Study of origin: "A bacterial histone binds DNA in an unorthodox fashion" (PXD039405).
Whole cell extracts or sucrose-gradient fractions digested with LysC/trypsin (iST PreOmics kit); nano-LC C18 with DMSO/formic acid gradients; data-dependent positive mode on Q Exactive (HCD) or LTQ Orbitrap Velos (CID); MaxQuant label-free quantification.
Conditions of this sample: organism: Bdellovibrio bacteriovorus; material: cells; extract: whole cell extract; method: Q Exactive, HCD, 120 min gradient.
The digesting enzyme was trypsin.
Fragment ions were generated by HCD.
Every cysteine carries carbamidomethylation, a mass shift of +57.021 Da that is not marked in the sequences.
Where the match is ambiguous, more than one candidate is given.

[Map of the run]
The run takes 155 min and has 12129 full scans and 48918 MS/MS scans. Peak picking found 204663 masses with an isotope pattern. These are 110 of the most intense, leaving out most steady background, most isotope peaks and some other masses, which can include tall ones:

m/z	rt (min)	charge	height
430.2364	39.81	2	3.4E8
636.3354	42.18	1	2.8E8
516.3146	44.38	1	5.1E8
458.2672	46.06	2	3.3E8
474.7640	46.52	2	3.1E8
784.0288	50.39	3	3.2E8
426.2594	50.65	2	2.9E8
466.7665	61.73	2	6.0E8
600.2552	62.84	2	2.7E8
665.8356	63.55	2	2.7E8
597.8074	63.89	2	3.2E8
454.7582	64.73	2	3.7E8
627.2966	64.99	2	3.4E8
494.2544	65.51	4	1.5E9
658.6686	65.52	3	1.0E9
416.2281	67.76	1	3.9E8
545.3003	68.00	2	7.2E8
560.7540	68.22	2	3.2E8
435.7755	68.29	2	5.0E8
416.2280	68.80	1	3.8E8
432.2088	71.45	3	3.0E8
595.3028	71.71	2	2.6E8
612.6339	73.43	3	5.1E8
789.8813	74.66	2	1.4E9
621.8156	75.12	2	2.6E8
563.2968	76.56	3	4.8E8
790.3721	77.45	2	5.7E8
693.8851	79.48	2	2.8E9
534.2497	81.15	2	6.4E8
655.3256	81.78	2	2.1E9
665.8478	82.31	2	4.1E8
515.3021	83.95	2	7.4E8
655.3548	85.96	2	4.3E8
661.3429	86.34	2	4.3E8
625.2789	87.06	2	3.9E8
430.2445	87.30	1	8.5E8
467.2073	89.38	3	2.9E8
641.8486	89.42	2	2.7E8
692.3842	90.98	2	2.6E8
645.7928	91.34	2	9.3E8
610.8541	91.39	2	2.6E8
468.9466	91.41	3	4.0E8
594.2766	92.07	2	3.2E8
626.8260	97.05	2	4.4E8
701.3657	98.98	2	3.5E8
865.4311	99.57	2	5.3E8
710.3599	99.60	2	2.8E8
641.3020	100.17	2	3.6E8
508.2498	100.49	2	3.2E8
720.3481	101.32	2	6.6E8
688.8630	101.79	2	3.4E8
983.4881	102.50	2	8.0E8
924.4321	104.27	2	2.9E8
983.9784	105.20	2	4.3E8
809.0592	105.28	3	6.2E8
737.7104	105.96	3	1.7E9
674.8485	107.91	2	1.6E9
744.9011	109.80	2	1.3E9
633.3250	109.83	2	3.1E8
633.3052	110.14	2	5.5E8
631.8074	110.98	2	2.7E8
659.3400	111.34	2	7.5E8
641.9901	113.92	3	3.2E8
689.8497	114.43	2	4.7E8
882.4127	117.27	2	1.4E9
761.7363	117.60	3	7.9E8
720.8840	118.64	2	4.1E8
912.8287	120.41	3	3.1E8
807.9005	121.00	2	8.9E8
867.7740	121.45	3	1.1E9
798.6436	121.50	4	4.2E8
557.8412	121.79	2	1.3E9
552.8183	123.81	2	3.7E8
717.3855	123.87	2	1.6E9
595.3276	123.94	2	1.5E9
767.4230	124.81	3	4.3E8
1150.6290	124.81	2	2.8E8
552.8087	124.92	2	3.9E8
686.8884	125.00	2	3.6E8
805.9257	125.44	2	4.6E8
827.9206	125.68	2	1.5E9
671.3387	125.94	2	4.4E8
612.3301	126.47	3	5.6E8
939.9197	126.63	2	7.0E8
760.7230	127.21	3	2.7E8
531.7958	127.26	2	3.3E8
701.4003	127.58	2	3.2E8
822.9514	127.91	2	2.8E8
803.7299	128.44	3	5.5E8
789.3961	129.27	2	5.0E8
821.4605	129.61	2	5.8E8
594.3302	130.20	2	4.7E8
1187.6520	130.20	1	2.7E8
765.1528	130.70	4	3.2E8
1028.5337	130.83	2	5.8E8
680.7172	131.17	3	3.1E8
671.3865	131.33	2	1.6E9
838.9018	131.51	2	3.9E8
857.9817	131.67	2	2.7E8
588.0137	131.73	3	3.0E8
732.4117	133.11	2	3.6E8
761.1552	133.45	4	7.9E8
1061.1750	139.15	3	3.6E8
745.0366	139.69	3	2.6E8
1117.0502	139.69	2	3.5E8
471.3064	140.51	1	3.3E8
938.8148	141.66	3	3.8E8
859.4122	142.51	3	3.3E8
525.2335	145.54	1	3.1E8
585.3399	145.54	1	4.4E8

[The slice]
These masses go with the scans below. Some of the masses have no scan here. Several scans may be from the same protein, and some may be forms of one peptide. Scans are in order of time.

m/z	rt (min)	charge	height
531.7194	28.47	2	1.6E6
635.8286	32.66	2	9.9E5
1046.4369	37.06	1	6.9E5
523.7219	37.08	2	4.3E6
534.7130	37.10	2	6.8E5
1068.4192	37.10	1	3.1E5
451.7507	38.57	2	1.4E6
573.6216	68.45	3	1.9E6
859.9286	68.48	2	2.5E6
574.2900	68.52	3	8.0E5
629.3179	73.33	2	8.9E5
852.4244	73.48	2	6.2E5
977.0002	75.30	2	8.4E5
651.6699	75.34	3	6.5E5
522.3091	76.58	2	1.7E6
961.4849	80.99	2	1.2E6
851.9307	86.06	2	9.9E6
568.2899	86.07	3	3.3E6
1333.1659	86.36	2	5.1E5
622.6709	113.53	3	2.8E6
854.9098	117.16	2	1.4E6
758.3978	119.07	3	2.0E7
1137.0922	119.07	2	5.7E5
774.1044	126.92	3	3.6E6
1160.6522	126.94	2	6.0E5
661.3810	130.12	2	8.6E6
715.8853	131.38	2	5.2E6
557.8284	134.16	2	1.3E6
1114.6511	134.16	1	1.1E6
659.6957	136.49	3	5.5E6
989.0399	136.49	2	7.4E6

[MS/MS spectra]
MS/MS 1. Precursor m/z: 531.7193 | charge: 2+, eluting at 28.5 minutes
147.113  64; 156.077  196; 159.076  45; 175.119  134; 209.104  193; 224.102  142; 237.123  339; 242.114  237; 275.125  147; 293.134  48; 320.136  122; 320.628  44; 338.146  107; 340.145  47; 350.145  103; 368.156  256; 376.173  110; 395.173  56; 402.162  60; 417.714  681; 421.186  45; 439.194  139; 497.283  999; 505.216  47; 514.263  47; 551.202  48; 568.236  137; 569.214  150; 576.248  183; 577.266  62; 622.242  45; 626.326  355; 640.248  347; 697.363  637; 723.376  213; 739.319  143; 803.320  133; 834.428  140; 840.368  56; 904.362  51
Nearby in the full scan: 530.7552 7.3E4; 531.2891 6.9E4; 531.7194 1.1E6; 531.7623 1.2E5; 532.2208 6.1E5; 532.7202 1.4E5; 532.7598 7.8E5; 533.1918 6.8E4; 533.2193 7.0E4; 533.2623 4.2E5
Ranked matches: {"GTTYAEM(ox)HH": "confident"}
From: NADH-quinone oxidoreductase subunit F (nuoF, Q6MIR7)
Peak labels:
- y_1, 156.077
- y_2, 293.134
- y_4, 569.214
- y_5, 640.248
- y_5(2+), 320.628
- y_6, 803.320
- y_6(2+), 402.162
- y_7, 904.362
- b_2, 159.076
- y_2-H2O, 275.125
- y_3-CH4SO, 376.173
- y_4-CH4SO, 505.216
- y_4-H2O, 551.202
- y_5-H2O, 622.242
- y_6-CH4SO, 739.319
- y_7-CH4SO, 840.368
- b_3-H2O, 242.114

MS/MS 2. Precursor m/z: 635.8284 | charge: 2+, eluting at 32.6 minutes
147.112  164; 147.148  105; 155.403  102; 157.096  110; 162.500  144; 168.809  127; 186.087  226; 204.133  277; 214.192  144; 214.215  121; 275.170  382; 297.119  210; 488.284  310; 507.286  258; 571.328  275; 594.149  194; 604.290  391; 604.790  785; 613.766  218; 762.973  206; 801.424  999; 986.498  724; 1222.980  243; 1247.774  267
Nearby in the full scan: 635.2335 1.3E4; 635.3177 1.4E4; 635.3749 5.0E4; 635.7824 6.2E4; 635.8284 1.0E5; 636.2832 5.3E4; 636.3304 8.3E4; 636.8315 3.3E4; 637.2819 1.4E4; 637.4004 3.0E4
Ranked matches: {"VGQGQANQGGVAGK": "confident"}
From: Uncharacterized protein (Bd0523, Q6MQE7)
Peak labels:
- y_1, 147.112
- y_2, 204.133
- y_3, 275.170
- y_6, 488.284
- y_9, 801.424
- y_11, 986.498
- b_2, 157.096
- int(GQ), 186.087

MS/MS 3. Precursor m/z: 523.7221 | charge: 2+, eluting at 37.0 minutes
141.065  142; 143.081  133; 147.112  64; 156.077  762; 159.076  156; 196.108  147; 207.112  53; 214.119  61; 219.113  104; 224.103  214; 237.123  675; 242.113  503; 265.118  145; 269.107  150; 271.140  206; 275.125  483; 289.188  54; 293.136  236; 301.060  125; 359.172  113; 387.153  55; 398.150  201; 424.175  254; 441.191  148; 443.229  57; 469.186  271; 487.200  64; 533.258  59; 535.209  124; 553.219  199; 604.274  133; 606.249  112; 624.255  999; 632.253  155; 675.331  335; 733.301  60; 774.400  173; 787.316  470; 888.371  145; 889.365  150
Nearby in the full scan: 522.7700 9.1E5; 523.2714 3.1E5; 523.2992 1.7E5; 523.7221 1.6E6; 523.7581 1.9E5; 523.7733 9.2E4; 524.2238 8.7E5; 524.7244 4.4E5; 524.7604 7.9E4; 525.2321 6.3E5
Against scan 1, the neutral mass is about 15.99 Da lighter. Shared peaks include that scan's b_2, y_1 and y_2. Moved by the same mass: that scan's y_4 to 553.219, y_5 to 624.255, y_6 to 787.316, y_7 to 888.371.
Ranked matches: {"GTTYAEMHH": "confident"}
From: NADH-quinone oxidoreductase subunit F (nuoF, Q6MIR7)
Peak labels:
- y_1, 156.077
- y_2, 293.136
- y_3, 424.175
- y_4, 553.219
- y_5, 624.255
- y_6, 787.316
- y_7, 888.371
- b_2, 159.076
- y_2-H2O, 275.125
- y_4-H2O, 535.209
- y_5-H2O, 606.249
- b_2-H2O, 141.065
- b_3-H2O, 242.113
- int(TY-CO), 237.123
- int(TY), 265.118
- int(MH), 269.107
- int(EMH), 398.150
- int(AEMH), 469.186

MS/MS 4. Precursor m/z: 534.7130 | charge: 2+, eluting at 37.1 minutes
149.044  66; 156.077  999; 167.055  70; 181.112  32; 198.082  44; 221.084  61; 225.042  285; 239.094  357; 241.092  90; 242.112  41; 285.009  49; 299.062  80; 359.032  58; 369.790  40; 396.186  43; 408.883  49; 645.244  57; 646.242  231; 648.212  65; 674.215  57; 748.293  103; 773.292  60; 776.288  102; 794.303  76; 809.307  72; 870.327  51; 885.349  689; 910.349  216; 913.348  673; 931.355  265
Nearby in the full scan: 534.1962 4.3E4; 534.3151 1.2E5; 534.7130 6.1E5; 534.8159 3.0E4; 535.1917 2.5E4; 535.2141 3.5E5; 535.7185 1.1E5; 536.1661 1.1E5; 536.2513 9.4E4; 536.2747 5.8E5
Relative to scan 3, this peptide measures about 21.98 Da heavier. Shared peaks include scan 3's y_1. Moved by the same mass: that scan's y_5 to 646.242, y_6 to 809.307, y_7 to 910.349.
Ranked matches: {"GTTYAEMHH + a sodium ion in place of a proton (+21.982 Da) (site open)": "probable"}
From: NADH-quinone oxidoreductase subunit F (nuoF, Q6MIR7)
Peak labels:
- y_1, 156.077
- y_5, 646.242
- y_6, 809.307
- y_7, 910.349
- b_6, 645.244
- b_7, 776.288
- b_8, 913.348
- b_3-H2O, 242.112
- a_7, 748.293
- a_8, 885.349

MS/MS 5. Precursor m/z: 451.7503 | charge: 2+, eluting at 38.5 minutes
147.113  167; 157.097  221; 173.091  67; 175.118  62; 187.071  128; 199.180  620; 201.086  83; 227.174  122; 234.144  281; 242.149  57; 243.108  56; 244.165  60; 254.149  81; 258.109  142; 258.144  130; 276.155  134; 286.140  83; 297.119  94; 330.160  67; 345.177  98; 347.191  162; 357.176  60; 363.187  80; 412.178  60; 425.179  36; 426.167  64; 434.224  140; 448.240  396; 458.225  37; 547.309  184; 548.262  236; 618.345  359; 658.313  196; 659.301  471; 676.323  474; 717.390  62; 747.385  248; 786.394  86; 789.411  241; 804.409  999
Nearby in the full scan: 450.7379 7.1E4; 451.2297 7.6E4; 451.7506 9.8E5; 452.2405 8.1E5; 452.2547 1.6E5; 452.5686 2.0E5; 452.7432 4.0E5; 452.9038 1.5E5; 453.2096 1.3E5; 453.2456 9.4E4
Ranked matches: {"LLQNAESK": "confident"}
From: Uncharacterized protein (Bd0523, Q6MQE7)
Peak labels:
- y_1, 147.113
- y_2, 234.144
- y_3, 363.187
- y_4, 434.224
- y_5, 548.262
- y_6, 676.323
- y_7, 789.411
- b_2, 227.174
- y_3-H2O, 345.177
- y_6-H2O, 658.313
- y_6-NH3, 659.301
- a_2, 199.180
- int(AE-CO), 173.091
- int(AE), 201.086
- int(LQ), 242.149
- int(QN), 243.108

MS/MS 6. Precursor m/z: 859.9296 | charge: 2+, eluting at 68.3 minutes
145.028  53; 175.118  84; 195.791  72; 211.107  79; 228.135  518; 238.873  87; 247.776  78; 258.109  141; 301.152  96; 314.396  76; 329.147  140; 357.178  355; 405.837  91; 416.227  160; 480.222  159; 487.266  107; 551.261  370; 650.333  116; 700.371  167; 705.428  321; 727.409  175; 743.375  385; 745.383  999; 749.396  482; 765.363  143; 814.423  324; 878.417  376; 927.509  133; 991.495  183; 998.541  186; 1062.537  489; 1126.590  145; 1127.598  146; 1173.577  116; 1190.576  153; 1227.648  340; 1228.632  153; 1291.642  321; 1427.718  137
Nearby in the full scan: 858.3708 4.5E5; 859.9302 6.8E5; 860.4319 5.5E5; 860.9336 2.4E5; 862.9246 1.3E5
Ranked matches: {"VQEATQAINNVAGTM(ox)R": "confident"}
From: Uncharacterized protein (Bd0523, Q6MQE7)
Peak labels:
- y_1, 175.118
- y_4, 480.222
- y_5, 551.261
- y_6, 650.333
- y_8, 878.417
- y_9, 991.495
- y_10, 1062.537
- y_12, 1291.642
- b_2, 228.135
- b_3, 357.178
- y_4-CH4SO, 416.227
- y_5-CH4SO, 487.266
- y_7-CH4SO, 700.371
- y_8-CH4SO, 814.423
- y_10-CH4SO, 998.541
- y_11-CH4SO, 1126.590
- y_11-NH3, 1173.577
- y_12-CH4SO, 1227.648
- y_14-CH4SO, 1427.718
- b_2-NH3, 211.107
- int(ATQ), 301.152
- int(QEA), 329.147
- y_11-CH4SO+i, 1127.598

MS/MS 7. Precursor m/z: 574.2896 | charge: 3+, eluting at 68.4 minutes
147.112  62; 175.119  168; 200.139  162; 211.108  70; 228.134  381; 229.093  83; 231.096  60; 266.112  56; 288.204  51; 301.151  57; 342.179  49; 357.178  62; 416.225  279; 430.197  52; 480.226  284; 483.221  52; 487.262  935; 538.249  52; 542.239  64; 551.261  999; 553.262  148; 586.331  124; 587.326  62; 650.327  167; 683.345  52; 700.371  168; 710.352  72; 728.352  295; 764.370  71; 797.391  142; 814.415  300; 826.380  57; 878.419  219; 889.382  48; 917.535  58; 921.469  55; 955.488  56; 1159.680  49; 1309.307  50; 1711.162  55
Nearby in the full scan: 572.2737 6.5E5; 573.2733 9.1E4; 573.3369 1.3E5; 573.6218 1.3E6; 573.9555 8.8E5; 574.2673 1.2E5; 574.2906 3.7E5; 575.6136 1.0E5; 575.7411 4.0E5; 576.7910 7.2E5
Ranked matches: {"VQEATQAINNVAGTM(ox)R as its M+2 isotope": "confident"}
From: Uncharacterized protein (Bd0523, Q6MQE7)
Peak labels:
- y_1, 175.119
- y_4, 480.226
- y_5, 551.261
- y_6, 650.327
- y_7, 764.370
- y_8, 878.419
- b_2, 228.134
- b_3, 357.178
- b_7, 728.352
- b_9, 955.488
- y_4-CH4SO, 416.225
- y_5-CH4SO, 487.262
- y_6-CH4SO, 586.331
- y_7-CH4SO, 700.371
- y_8-CH4SO, 814.415
- b_2-NH3, 211.108
- b_7-H2O, 710.352
- a_2, 200.139
- int(NN), 229.093
- int(ATQ), 301.151
- int(INN), 342.179
- int(QEAT), 430.197

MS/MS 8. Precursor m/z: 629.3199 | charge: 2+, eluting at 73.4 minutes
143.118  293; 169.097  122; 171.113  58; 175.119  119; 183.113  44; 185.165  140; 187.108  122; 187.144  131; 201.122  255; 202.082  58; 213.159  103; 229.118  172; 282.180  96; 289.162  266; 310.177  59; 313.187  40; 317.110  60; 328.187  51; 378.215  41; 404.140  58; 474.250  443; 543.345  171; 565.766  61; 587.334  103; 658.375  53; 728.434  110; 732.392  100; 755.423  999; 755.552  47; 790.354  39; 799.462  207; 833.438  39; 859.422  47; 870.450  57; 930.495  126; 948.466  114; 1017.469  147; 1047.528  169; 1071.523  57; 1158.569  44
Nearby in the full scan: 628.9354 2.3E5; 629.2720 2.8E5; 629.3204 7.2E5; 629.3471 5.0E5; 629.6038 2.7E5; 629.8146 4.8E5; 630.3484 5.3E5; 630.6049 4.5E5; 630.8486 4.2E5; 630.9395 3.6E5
Ranked matches: {"VSSNDPALPAMR": "probable"}
From: Putative fibronectin type III domain protein (Bd2866, Q6MJB5)
Peak labels:
- y_1, 175.119
- y_4, 474.250
- y_5, 587.334
- y_6, 658.375
- y_7, 755.423
- y_7(2+), 378.215
- y_8, 870.450
- y_10, 1071.523
- b_2, 187.108
- b_2-H2O, 169.097
- int(PAL), 282.180
- int(SND), 317.110
- int(SSND), 404.140

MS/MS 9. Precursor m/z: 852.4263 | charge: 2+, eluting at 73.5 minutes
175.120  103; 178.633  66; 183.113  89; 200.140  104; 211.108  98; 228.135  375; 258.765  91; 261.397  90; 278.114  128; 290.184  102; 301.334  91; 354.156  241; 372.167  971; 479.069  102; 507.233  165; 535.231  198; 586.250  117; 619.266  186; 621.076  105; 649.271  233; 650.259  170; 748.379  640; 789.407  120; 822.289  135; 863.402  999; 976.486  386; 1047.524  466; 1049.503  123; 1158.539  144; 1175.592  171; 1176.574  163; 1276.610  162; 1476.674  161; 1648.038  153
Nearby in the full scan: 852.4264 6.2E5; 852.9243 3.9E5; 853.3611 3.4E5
Compared with scan 6, this peptide measures about 15.01 Da lighter. Recurring here: scan 6's b_2 and y_1. Moved by the same mass: scan 6's y_8 to 863.402, y_9 to 976.486, y_10 to 1047.524.
Ranked matches: {"VQEATQAIN(deam)NVAGTMR": "confident"}
From: Uncharacterized protein (Bd0523, Q6MQE7)
Peak labels:
- y_1, 175.120
- y_7, 748.379
- y_8, 863.402
- y_9, 976.486
- y_10, 1047.524
- y_11, 1175.592
- b_2, 228.135
- y_11-NH3, 1158.539
- b_2-NH3, 211.108
- a_2, 200.140

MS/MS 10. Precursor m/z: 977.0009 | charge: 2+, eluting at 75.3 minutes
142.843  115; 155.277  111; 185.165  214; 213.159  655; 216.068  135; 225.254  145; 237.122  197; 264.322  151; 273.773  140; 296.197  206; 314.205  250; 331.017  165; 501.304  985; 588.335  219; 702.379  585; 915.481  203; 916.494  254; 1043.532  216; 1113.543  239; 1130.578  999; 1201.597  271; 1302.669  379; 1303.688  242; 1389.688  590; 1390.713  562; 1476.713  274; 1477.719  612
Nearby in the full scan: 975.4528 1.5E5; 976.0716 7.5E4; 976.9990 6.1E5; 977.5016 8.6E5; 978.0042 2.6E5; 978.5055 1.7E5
Ranked matches: {"VLTYSSTASQNVNSPSGLK": "confident"}
From: Putative fibronectin type III domain protein (Bd2866, Q6MJB5)
Peak labels:
- y_5, 501.304
- y_6, 588.335
- y_7, 702.379
- y_9, 915.481
- y_10, 1043.532
- y_11, 1130.578
- y_12, 1201.597
- y_13, 1302.669
- y_14, 1389.688
- y_15, 1476.713
- b_2, 213.159
- b_3, 314.205
- y_11-NH3, 1113.543
- b_3-H2O, 296.197
- a_2, 185.165

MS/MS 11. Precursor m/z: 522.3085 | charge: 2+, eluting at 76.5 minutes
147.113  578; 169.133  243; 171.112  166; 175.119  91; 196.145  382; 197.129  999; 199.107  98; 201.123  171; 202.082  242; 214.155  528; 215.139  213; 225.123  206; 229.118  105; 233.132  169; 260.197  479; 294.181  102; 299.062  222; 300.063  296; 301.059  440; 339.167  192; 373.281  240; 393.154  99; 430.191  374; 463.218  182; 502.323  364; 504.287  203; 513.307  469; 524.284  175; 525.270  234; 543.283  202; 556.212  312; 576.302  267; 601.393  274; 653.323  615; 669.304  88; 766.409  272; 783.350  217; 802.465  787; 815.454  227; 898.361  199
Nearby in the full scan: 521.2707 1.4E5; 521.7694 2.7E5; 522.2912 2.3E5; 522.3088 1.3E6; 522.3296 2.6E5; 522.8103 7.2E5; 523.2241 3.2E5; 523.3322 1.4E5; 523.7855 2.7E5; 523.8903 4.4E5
Ranked matches: {"QISNVEILK": "confident"}
From: Acyl-CoA desaturase (Bd3068, Q6MIT0)
Peak labels:
- y_1, 147.113
- y_2, 260.197
- y_3, 373.281
- y_4, 502.323
- y_5, 601.393
- y_7, 802.465
- b_2-NH3, 225.123
- b_5-H2O, 524.284
- b_5-NH3, 525.270
- b_6-H2O, 653.323
- b_7-H2O, 766.409
- a_2, 214.155
- precursor-H2O(2+), 513.307
- int(IS), 201.123
- int(SN), 202.082
- int(VE), 229.118
- int(SNVE), 430.191

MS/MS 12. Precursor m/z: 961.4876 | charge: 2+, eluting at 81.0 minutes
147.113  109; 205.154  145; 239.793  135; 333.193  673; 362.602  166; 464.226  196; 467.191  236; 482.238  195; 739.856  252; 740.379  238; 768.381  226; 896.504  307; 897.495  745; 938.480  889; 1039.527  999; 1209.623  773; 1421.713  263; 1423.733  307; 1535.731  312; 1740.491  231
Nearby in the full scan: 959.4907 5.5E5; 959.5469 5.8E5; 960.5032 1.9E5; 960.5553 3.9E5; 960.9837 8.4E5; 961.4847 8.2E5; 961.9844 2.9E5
Ranked matches: {"GVAGTGGPDGITGPHSNIWK as its M+1 isotope": "probable"}
From: Uncharacterized protein (Bd0523, Q6MQE7)
Peak labels:
- y_1, 147.113
- y_2, 333.193
- y_8, 938.480
- y_9, 1039.527
- y_11, 1209.623
- y_13, 1421.713
- y_15(2+), 768.381
- b_7-H2O, 482.238

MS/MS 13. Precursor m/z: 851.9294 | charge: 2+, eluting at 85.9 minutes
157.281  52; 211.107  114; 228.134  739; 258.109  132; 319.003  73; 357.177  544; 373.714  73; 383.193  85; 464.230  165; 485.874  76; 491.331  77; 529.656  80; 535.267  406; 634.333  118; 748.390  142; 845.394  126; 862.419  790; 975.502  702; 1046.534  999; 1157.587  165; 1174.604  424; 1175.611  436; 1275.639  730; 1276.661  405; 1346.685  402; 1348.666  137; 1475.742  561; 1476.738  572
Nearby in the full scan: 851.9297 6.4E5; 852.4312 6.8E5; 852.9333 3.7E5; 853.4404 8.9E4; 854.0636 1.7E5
Compared with scan 9, this peptide measures about 0.99 Da lighter. The peaks in common include that scan's b_2 and y_7. Moved by the same mass: that scan's y_8 to 862.419, y_9 to 975.502, y_10 to 1046.534, y_11 to 1174.604.
Ranked matches: {"VQEATQAINNVAGTMR": "confident"}
From: Uncharacterized protein (Bd0523, Q6MQE7)
Peak labels:
- y_4, 464.230
- y_5, 535.267
- y_6, 634.333
- y_7, 748.390
- y_8, 862.419
- y_9, 975.502
- y_10, 1046.534
- y_11, 1174.604
- y_12, 1275.639
- y_13, 1346.685
- y_14, 1475.742
- b_2, 228.134
- b_3, 357.177
- y_8-NH3, 845.394
- y_11-NH3, 1157.587
- b_2-NH3, 211.107
- int(QE), 258.109
- y_11+i, 1175.611
- y_14+i, 1476.738

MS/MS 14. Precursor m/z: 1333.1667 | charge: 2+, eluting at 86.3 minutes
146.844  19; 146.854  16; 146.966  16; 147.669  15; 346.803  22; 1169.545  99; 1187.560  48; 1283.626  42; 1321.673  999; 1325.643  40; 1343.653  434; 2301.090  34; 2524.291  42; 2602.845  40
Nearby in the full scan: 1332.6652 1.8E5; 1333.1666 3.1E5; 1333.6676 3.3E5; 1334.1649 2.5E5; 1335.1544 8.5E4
Ranked matches: no peptide assigned

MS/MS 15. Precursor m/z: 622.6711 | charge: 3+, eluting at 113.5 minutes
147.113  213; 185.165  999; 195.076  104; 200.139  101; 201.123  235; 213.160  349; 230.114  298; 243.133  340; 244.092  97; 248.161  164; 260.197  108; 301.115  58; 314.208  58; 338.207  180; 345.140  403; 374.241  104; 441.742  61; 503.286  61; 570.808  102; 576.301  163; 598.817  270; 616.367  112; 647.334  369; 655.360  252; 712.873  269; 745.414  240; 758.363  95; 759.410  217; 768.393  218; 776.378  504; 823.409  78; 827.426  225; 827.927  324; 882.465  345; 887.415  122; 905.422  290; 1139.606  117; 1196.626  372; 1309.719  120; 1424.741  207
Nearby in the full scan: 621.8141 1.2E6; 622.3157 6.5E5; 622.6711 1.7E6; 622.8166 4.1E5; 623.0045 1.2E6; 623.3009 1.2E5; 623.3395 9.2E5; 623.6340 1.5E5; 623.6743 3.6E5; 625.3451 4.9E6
Ranked matches: {"LVTQDLGGSLHELENLK": "confident"}
From: Methyltransferase (Bd0383, Q6MQS7)
Peak labels:
- y_1, 147.113
- y_2, 260.197
- y_3, 374.241
- y_4, 503.286
- y_5, 616.367
- y_6, 745.414
- y_7, 882.465
- y_7(2+), 441.742
- y_10, 1139.606
- y_11, 1196.626
- y_11(2+), 598.817
- y_12, 1309.719
- y_12(2+), 655.360
- y_13, 1424.741
- y_13(2+), 712.873
- y_15(2+), 827.426
- b_2, 213.160
- b_3, 314.208
- y_14-NH3(2+), 768.393
- a_2, 185.165
- int(VT), 201.123
- int(TQ), 230.114
- int(EL), 243.133
- int(QD), 244.092
- int(TQD), 345.140
- y_15(2+)+i, 827.927

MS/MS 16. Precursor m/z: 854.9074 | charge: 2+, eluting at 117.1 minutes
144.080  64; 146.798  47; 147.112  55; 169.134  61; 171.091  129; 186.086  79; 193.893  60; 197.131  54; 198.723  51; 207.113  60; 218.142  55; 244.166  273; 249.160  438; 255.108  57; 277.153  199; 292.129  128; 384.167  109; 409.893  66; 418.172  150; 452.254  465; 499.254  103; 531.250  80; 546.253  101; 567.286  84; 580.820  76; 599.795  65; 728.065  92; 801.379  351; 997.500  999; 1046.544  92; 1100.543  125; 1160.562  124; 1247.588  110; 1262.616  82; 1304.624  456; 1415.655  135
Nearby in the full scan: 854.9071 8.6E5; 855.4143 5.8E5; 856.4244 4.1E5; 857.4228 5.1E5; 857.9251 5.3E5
Ranked matches: {"IYQGSYPVSFDGFTK": "probable"}
From: Methyltransferase (Bd0383, Q6MQS7)
Peak labels:
- y_1, 147.112
- y_4, 452.254
- y_5, 567.286
- y_7, 801.379
- y_9, 997.500
- y_9(2+), 499.254
- y_10, 1160.562
- y_11, 1247.588
- y_12, 1304.624
- b_2, 277.153
- y_13-NH3, 1415.655
- b_5-H2O, 531.250
- a_2, 249.160
- int(PV-CO), 169.134
- int(QG), 186.086
- int(PV), 197.131
- int(YQ), 292.129
- int(PVSFD), 546.253

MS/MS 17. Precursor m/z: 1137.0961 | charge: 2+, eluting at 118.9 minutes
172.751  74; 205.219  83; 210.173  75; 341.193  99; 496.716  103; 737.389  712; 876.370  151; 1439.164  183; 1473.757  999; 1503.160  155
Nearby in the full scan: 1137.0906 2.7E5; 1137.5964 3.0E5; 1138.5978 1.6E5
Ranked matches: {"LNTSGVDLPGGDLPSLPGIEHGK": "possible"}
From: Uncharacterized protein (Bd0523, Q6MQE7), if the peptide is right
Peak labels:
- y_3, 341.193
- y_7, 737.389
- y_15, 1473.757

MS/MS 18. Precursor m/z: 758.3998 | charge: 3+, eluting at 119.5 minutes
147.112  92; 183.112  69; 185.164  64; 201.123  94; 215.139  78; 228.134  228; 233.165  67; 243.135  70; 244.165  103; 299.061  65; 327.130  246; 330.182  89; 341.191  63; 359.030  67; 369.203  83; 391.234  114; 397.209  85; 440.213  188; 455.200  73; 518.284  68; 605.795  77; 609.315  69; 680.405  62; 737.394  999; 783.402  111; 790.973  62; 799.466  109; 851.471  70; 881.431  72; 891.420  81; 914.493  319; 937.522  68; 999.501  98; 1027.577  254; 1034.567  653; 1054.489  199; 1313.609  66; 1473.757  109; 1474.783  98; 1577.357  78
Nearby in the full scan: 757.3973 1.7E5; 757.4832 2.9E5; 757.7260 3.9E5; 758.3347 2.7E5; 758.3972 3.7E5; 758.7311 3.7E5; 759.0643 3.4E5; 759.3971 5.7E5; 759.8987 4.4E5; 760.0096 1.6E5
Ranked matches: {"LNTSGVDLPGGDLPSLPGIEHGK": "probable"}
From: Uncharacterized protein (Bd0523, Q6MQE7)
Peak labels:
- y_1, 147.112
- y_3, 341.191
- y_7, 737.394
- y_7(2+), 369.203
- y_9, 937.522
- y_10, 1034.567
- y_15, 1473.757
- b_2, 228.134
- b_8-NH3, 783.402
- int(SL-H2O), 183.112
- int(SL), 201.123
- int(IE-CO), 215.139
- int(IE), 243.135
- int(PGGD), 327.130
- int(PGIE), 397.209
- int(PGGDL), 440.213

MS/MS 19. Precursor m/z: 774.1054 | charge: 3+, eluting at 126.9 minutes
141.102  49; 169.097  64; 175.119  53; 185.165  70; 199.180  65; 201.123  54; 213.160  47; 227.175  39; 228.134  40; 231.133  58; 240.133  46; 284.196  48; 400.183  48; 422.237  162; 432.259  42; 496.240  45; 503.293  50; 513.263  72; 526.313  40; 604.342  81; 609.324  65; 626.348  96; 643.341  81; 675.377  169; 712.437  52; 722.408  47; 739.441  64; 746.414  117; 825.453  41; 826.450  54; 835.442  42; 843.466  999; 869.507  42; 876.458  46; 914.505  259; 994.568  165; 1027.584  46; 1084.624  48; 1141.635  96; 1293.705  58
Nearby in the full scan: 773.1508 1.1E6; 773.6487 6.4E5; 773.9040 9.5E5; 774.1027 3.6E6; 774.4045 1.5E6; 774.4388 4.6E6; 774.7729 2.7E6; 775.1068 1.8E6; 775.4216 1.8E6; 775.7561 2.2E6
Ranked matches: {"LINDGLIIGAAGAGGLAPAATAGSLR": "confident"}
From: Putative fibronectin type III domain protein (Bd2866, Q6MJB5)
Peak labels:
- y_1, 175.119
- y_4, 432.259
- y_5, 503.293
- y_6, 604.342
- y_7, 675.377
- y_8, 746.414
- y_9, 843.466
- y_9(2+), 422.237
- y_10, 914.505
- y_11, 1027.584
- y_12, 1084.624
- y_13, 1141.635
- b_2, 227.175
- b_5, 513.263
- b_6, 626.348
- b_7, 739.441
- b_15, 1293.705
- y_9-H2O, 825.453
- y_9-NH3, 826.450
- b_5-NH3, 496.240
- b_6-NH3, 609.324
- b_7-NH3, 722.408
- a_2, 199.180
- int(AP-CO), 141.102
- int(AP), 169.097
- int(SL), 201.123
- int(IN), 228.134
- int(APA), 240.133
- int(GLI), 284.196
- int(INDG), 400.183

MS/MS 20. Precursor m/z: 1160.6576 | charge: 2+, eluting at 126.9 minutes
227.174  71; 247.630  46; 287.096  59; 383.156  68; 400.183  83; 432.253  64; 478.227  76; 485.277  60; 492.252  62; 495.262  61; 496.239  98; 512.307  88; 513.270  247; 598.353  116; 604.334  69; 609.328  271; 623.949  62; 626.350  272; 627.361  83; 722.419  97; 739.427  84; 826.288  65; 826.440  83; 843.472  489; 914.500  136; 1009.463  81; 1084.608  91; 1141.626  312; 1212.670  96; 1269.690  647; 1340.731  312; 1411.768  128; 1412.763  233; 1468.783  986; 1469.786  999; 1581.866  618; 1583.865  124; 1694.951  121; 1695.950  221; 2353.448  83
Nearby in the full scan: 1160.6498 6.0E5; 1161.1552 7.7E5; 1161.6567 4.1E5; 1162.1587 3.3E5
Same neutral mass as scan 19, at another charge and at about the same time. The peaks in common include scan 19's b_6, b_7, y_4, y_6, y_9, y_10, y_12 and y_13.
Ranked matches: {"LINDGLIIGAAGAGGLAPAATAGSLR": "confident"}
From: Putative fibronectin type III domain protein (Bd2866, Q6MJB5)
Peak labels:
- y_4, 432.253
- y_6, 604.334
- y_9, 843.472
- y_10, 914.500
- y_12, 1084.608
- y_13, 1141.626
- y_14, 1212.670
- y_15, 1269.690
- y_16, 1340.731
- y_17, 1411.768
- y_18, 1468.783
- y_19, 1581.866
- y_20, 1694.951
- b_2, 227.174
- b_5, 513.270
- b_6, 626.350
- b_7, 739.427
- y_5-H2O, 485.277
- y_9-NH3, 826.440
- b_5-H2O, 495.262
- b_5-NH3, 496.239
- b_6-NH3, 609.328
- b_7-NH3, 722.419
- a_6, 598.353
- int(NDG), 287.096
- int(INDG), 400.183
- y_18+i, 1469.786
- y_20+i, 1695.950

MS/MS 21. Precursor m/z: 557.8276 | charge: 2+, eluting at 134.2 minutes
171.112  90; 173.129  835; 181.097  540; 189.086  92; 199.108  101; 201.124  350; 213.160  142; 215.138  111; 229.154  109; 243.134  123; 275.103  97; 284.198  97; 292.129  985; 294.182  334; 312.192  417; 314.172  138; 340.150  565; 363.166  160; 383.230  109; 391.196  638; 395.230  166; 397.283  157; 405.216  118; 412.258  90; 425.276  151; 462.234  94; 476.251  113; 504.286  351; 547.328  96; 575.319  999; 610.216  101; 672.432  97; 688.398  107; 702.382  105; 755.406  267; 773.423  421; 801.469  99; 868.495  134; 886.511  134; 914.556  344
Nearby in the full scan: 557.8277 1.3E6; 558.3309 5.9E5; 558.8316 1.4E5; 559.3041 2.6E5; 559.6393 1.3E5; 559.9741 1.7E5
Ranked matches: {"YQVLAPTLIP": "confident"}
From: Uncharacterized protein (Bd0523, Q6MQE7)
Peak labels:
- y_2, 229.154
- b_2, 292.129
- b_3, 391.196
- b_4, 504.286
- b_5, 575.319
- b_7, 773.423
- b_8, 886.511
- y_4-H2O, 425.276
- b_2-NH3, 275.103
- b_7-H2O, 755.406
- b_8-H2O, 868.495
- a_5, 547.328
- int(PT-CO), 171.112
- int(PT-H2O), 181.097
- int(PT), 199.108
- int(VL), 213.160
- int(TL), 215.138
- int(VLA), 284.198
- int(PTL-H2O), 294.182
- int(PTL), 312.192
- int(LAPT), 383.230
- int(QVLA), 412.258

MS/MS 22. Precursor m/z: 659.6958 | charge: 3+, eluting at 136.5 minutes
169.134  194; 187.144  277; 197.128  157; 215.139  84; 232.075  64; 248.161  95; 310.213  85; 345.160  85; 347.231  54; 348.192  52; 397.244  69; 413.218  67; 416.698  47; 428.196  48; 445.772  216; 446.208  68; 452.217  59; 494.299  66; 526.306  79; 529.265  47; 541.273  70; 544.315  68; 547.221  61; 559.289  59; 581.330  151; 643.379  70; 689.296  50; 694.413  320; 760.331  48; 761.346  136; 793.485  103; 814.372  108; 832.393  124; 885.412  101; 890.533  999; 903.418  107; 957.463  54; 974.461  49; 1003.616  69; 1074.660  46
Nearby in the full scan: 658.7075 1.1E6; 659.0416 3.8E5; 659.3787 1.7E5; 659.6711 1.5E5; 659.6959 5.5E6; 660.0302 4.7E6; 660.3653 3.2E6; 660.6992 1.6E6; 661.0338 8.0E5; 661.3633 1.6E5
Ranked matches: {"TICALSDAAALPVLSFVTK": "confident"}
From: NADH-quinone oxidoreductase subunit F (nuoF, Q6MIR7)
Peak labels:
- y_2, 248.161
- y_3, 347.231
- y_4, 494.299
- y_5, 581.330
- y_6, 694.413
- y_7, 793.485
- y_7(2+), 397.244
- y_8, 890.533
- y_8(2+), 445.772
- y_9, 1003.616
- y_10, 1074.660
- b_2, 215.139
- b_4, 446.208
- b_5, 559.289
- b_7, 761.346
- b_8, 832.393
- b_9, 903.418
- b_10, 974.461
- b_2-H2O, 197.128
- b_4-H2O, 428.196
- b_5-H2O, 541.273
- b_8-H2O, 814.372
- b_9-H2O, 885.412
- a_2, 187.144
- int(CA), 232.075
- int(LPV), 310.213
- int(ICA), 345.160
- int(LSF), 348.192
- int(PVLSF), 544.315
- int(PVLSFV), 643.379

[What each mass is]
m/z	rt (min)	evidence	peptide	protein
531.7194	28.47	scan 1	GTTYAEM(ox)HH	nuoF
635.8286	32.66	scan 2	VGQGQANQGGVAGK	Uncharacterized protein (Q6MQE7)
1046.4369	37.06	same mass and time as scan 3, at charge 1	GTTYAEMHH	nuoF
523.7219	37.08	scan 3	GTTYAEMHH	nuoF
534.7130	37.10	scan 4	GTTYAEMHH + a sodium ion in place of a proton (+21.982 Da) (site open)	nuoF
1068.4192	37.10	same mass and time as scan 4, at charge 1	GTTYAEMHH with a sodium ion in place of a proton (+21.982 Da) (unlocalised)	nuoF
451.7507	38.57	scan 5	LLQNAESK	Uncharacterized protein (Q6MQE7)
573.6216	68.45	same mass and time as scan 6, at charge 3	VQEATQAINNVAGTM(ox)R	Uncharacterized protein (Q6MQE7)
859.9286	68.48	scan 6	VQEATQAINNVAGTM(ox)R	Uncharacterized protein (Q6MQE7)
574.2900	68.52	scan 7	VQEATQAINNVAGTM(ox)R as its M+2 isotope	Uncharacterized protein (Q6MQE7)
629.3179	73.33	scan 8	VSSNDPALPAMR	Putative fibronectin type III domain protein (Q6MJB5)
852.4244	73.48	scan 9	VQEATQAIN(deam)NVAGTMR	Uncharacterized protein (Q6MQE7)
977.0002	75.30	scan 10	VLTYSSTASQNVNSPSGLK	Putative fibronectin type III domain protein (Q6MJB5)
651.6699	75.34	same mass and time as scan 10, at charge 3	VLTYSSTASQNVNSPSGLK	Putative fibronectin type III domain protein (Q6MJB5)
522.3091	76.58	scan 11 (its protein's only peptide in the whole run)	QISNVEILK	Acyl-CoA desaturase (Q6MIT0) (rests on one peptide)
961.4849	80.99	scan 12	GVAGTGGPDGITGPHSNIWK as its M+1 isotope	Uncharacterized protein (Q6MQE7)
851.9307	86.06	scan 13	VQEATQAINNVAGTMR	Uncharacterized protein (Q6MQE7)
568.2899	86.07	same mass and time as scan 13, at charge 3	VQEATQAINNVAGTMR	Uncharacterized protein (Q6MQE7)
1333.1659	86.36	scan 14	unknown	-
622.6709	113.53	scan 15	LVTQDLGGSLHELENLK	Methyltransferase (Q6MQS7)
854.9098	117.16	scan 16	IYQGSYPVSFDGFTK	Methyltransferase (Q6MQS7)
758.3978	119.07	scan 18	LNTSGVDLPGGDLPSLPGIEHGK	Uncharacterized protein (Q6MQE7)
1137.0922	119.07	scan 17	LNTSGVDLPGGDLPSLPGIEHGK (uncertain)	Uncharacterized protein (Q6MQE7), if the peptide is right
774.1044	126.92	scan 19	LINDGLIIGAAGAGGLAPAATAGSLR	Putative fibronectin type III domain protein (Q6MJB5)
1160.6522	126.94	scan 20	LINDGLIIGAAGAGGLAPAATAGSLR	Putative fibronectin type III domain protein (Q6MJB5)
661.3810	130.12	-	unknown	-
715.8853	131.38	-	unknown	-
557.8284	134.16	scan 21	YQVLAPTLIP	Uncharacterized protein (Q6MQE7)
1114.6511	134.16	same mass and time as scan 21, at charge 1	YQVLAPTLIP	Uncharacterized protein (Q6MQE7)
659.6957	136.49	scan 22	TICALSDAAALPVLSFVTK	nuoF
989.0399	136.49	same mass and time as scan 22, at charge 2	TICALSDAAALPVLSFVTK	nuoF

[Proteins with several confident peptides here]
- Scans 1, 3, 4 and 22: 2 peptides of NADH-quinone oxidoreductase subunit F (nuoF, Q6MIR7). These scans cover residues 386-404 and 422-430 of its 430 residues.
- Scans 2, 5, 6, 7, 9, 12, 13, 18 and 21: 6 peptides of Uncharacterized protein (Bd0523, Q6MQE7). These scans cover residues 254-261, 272-287, 367-389, 461-474, 495-514 and 520-529 of its 529 residues. Scan 17 may belong here too.
- Scans 8, 10, 19 and 20: 3 peptides of Putative fibronectin type III domain protein (Bd2866, Q6MJB5). These scans cover residues 798-809, 821-846 and 1083-1101 of its 1112 residues.
- Scans 15 and 16: 2 peptides of Methyltransferase (Bd0383, Q6MQS7). These scans cover residues 110-126 and 221-235 of its 265 residues.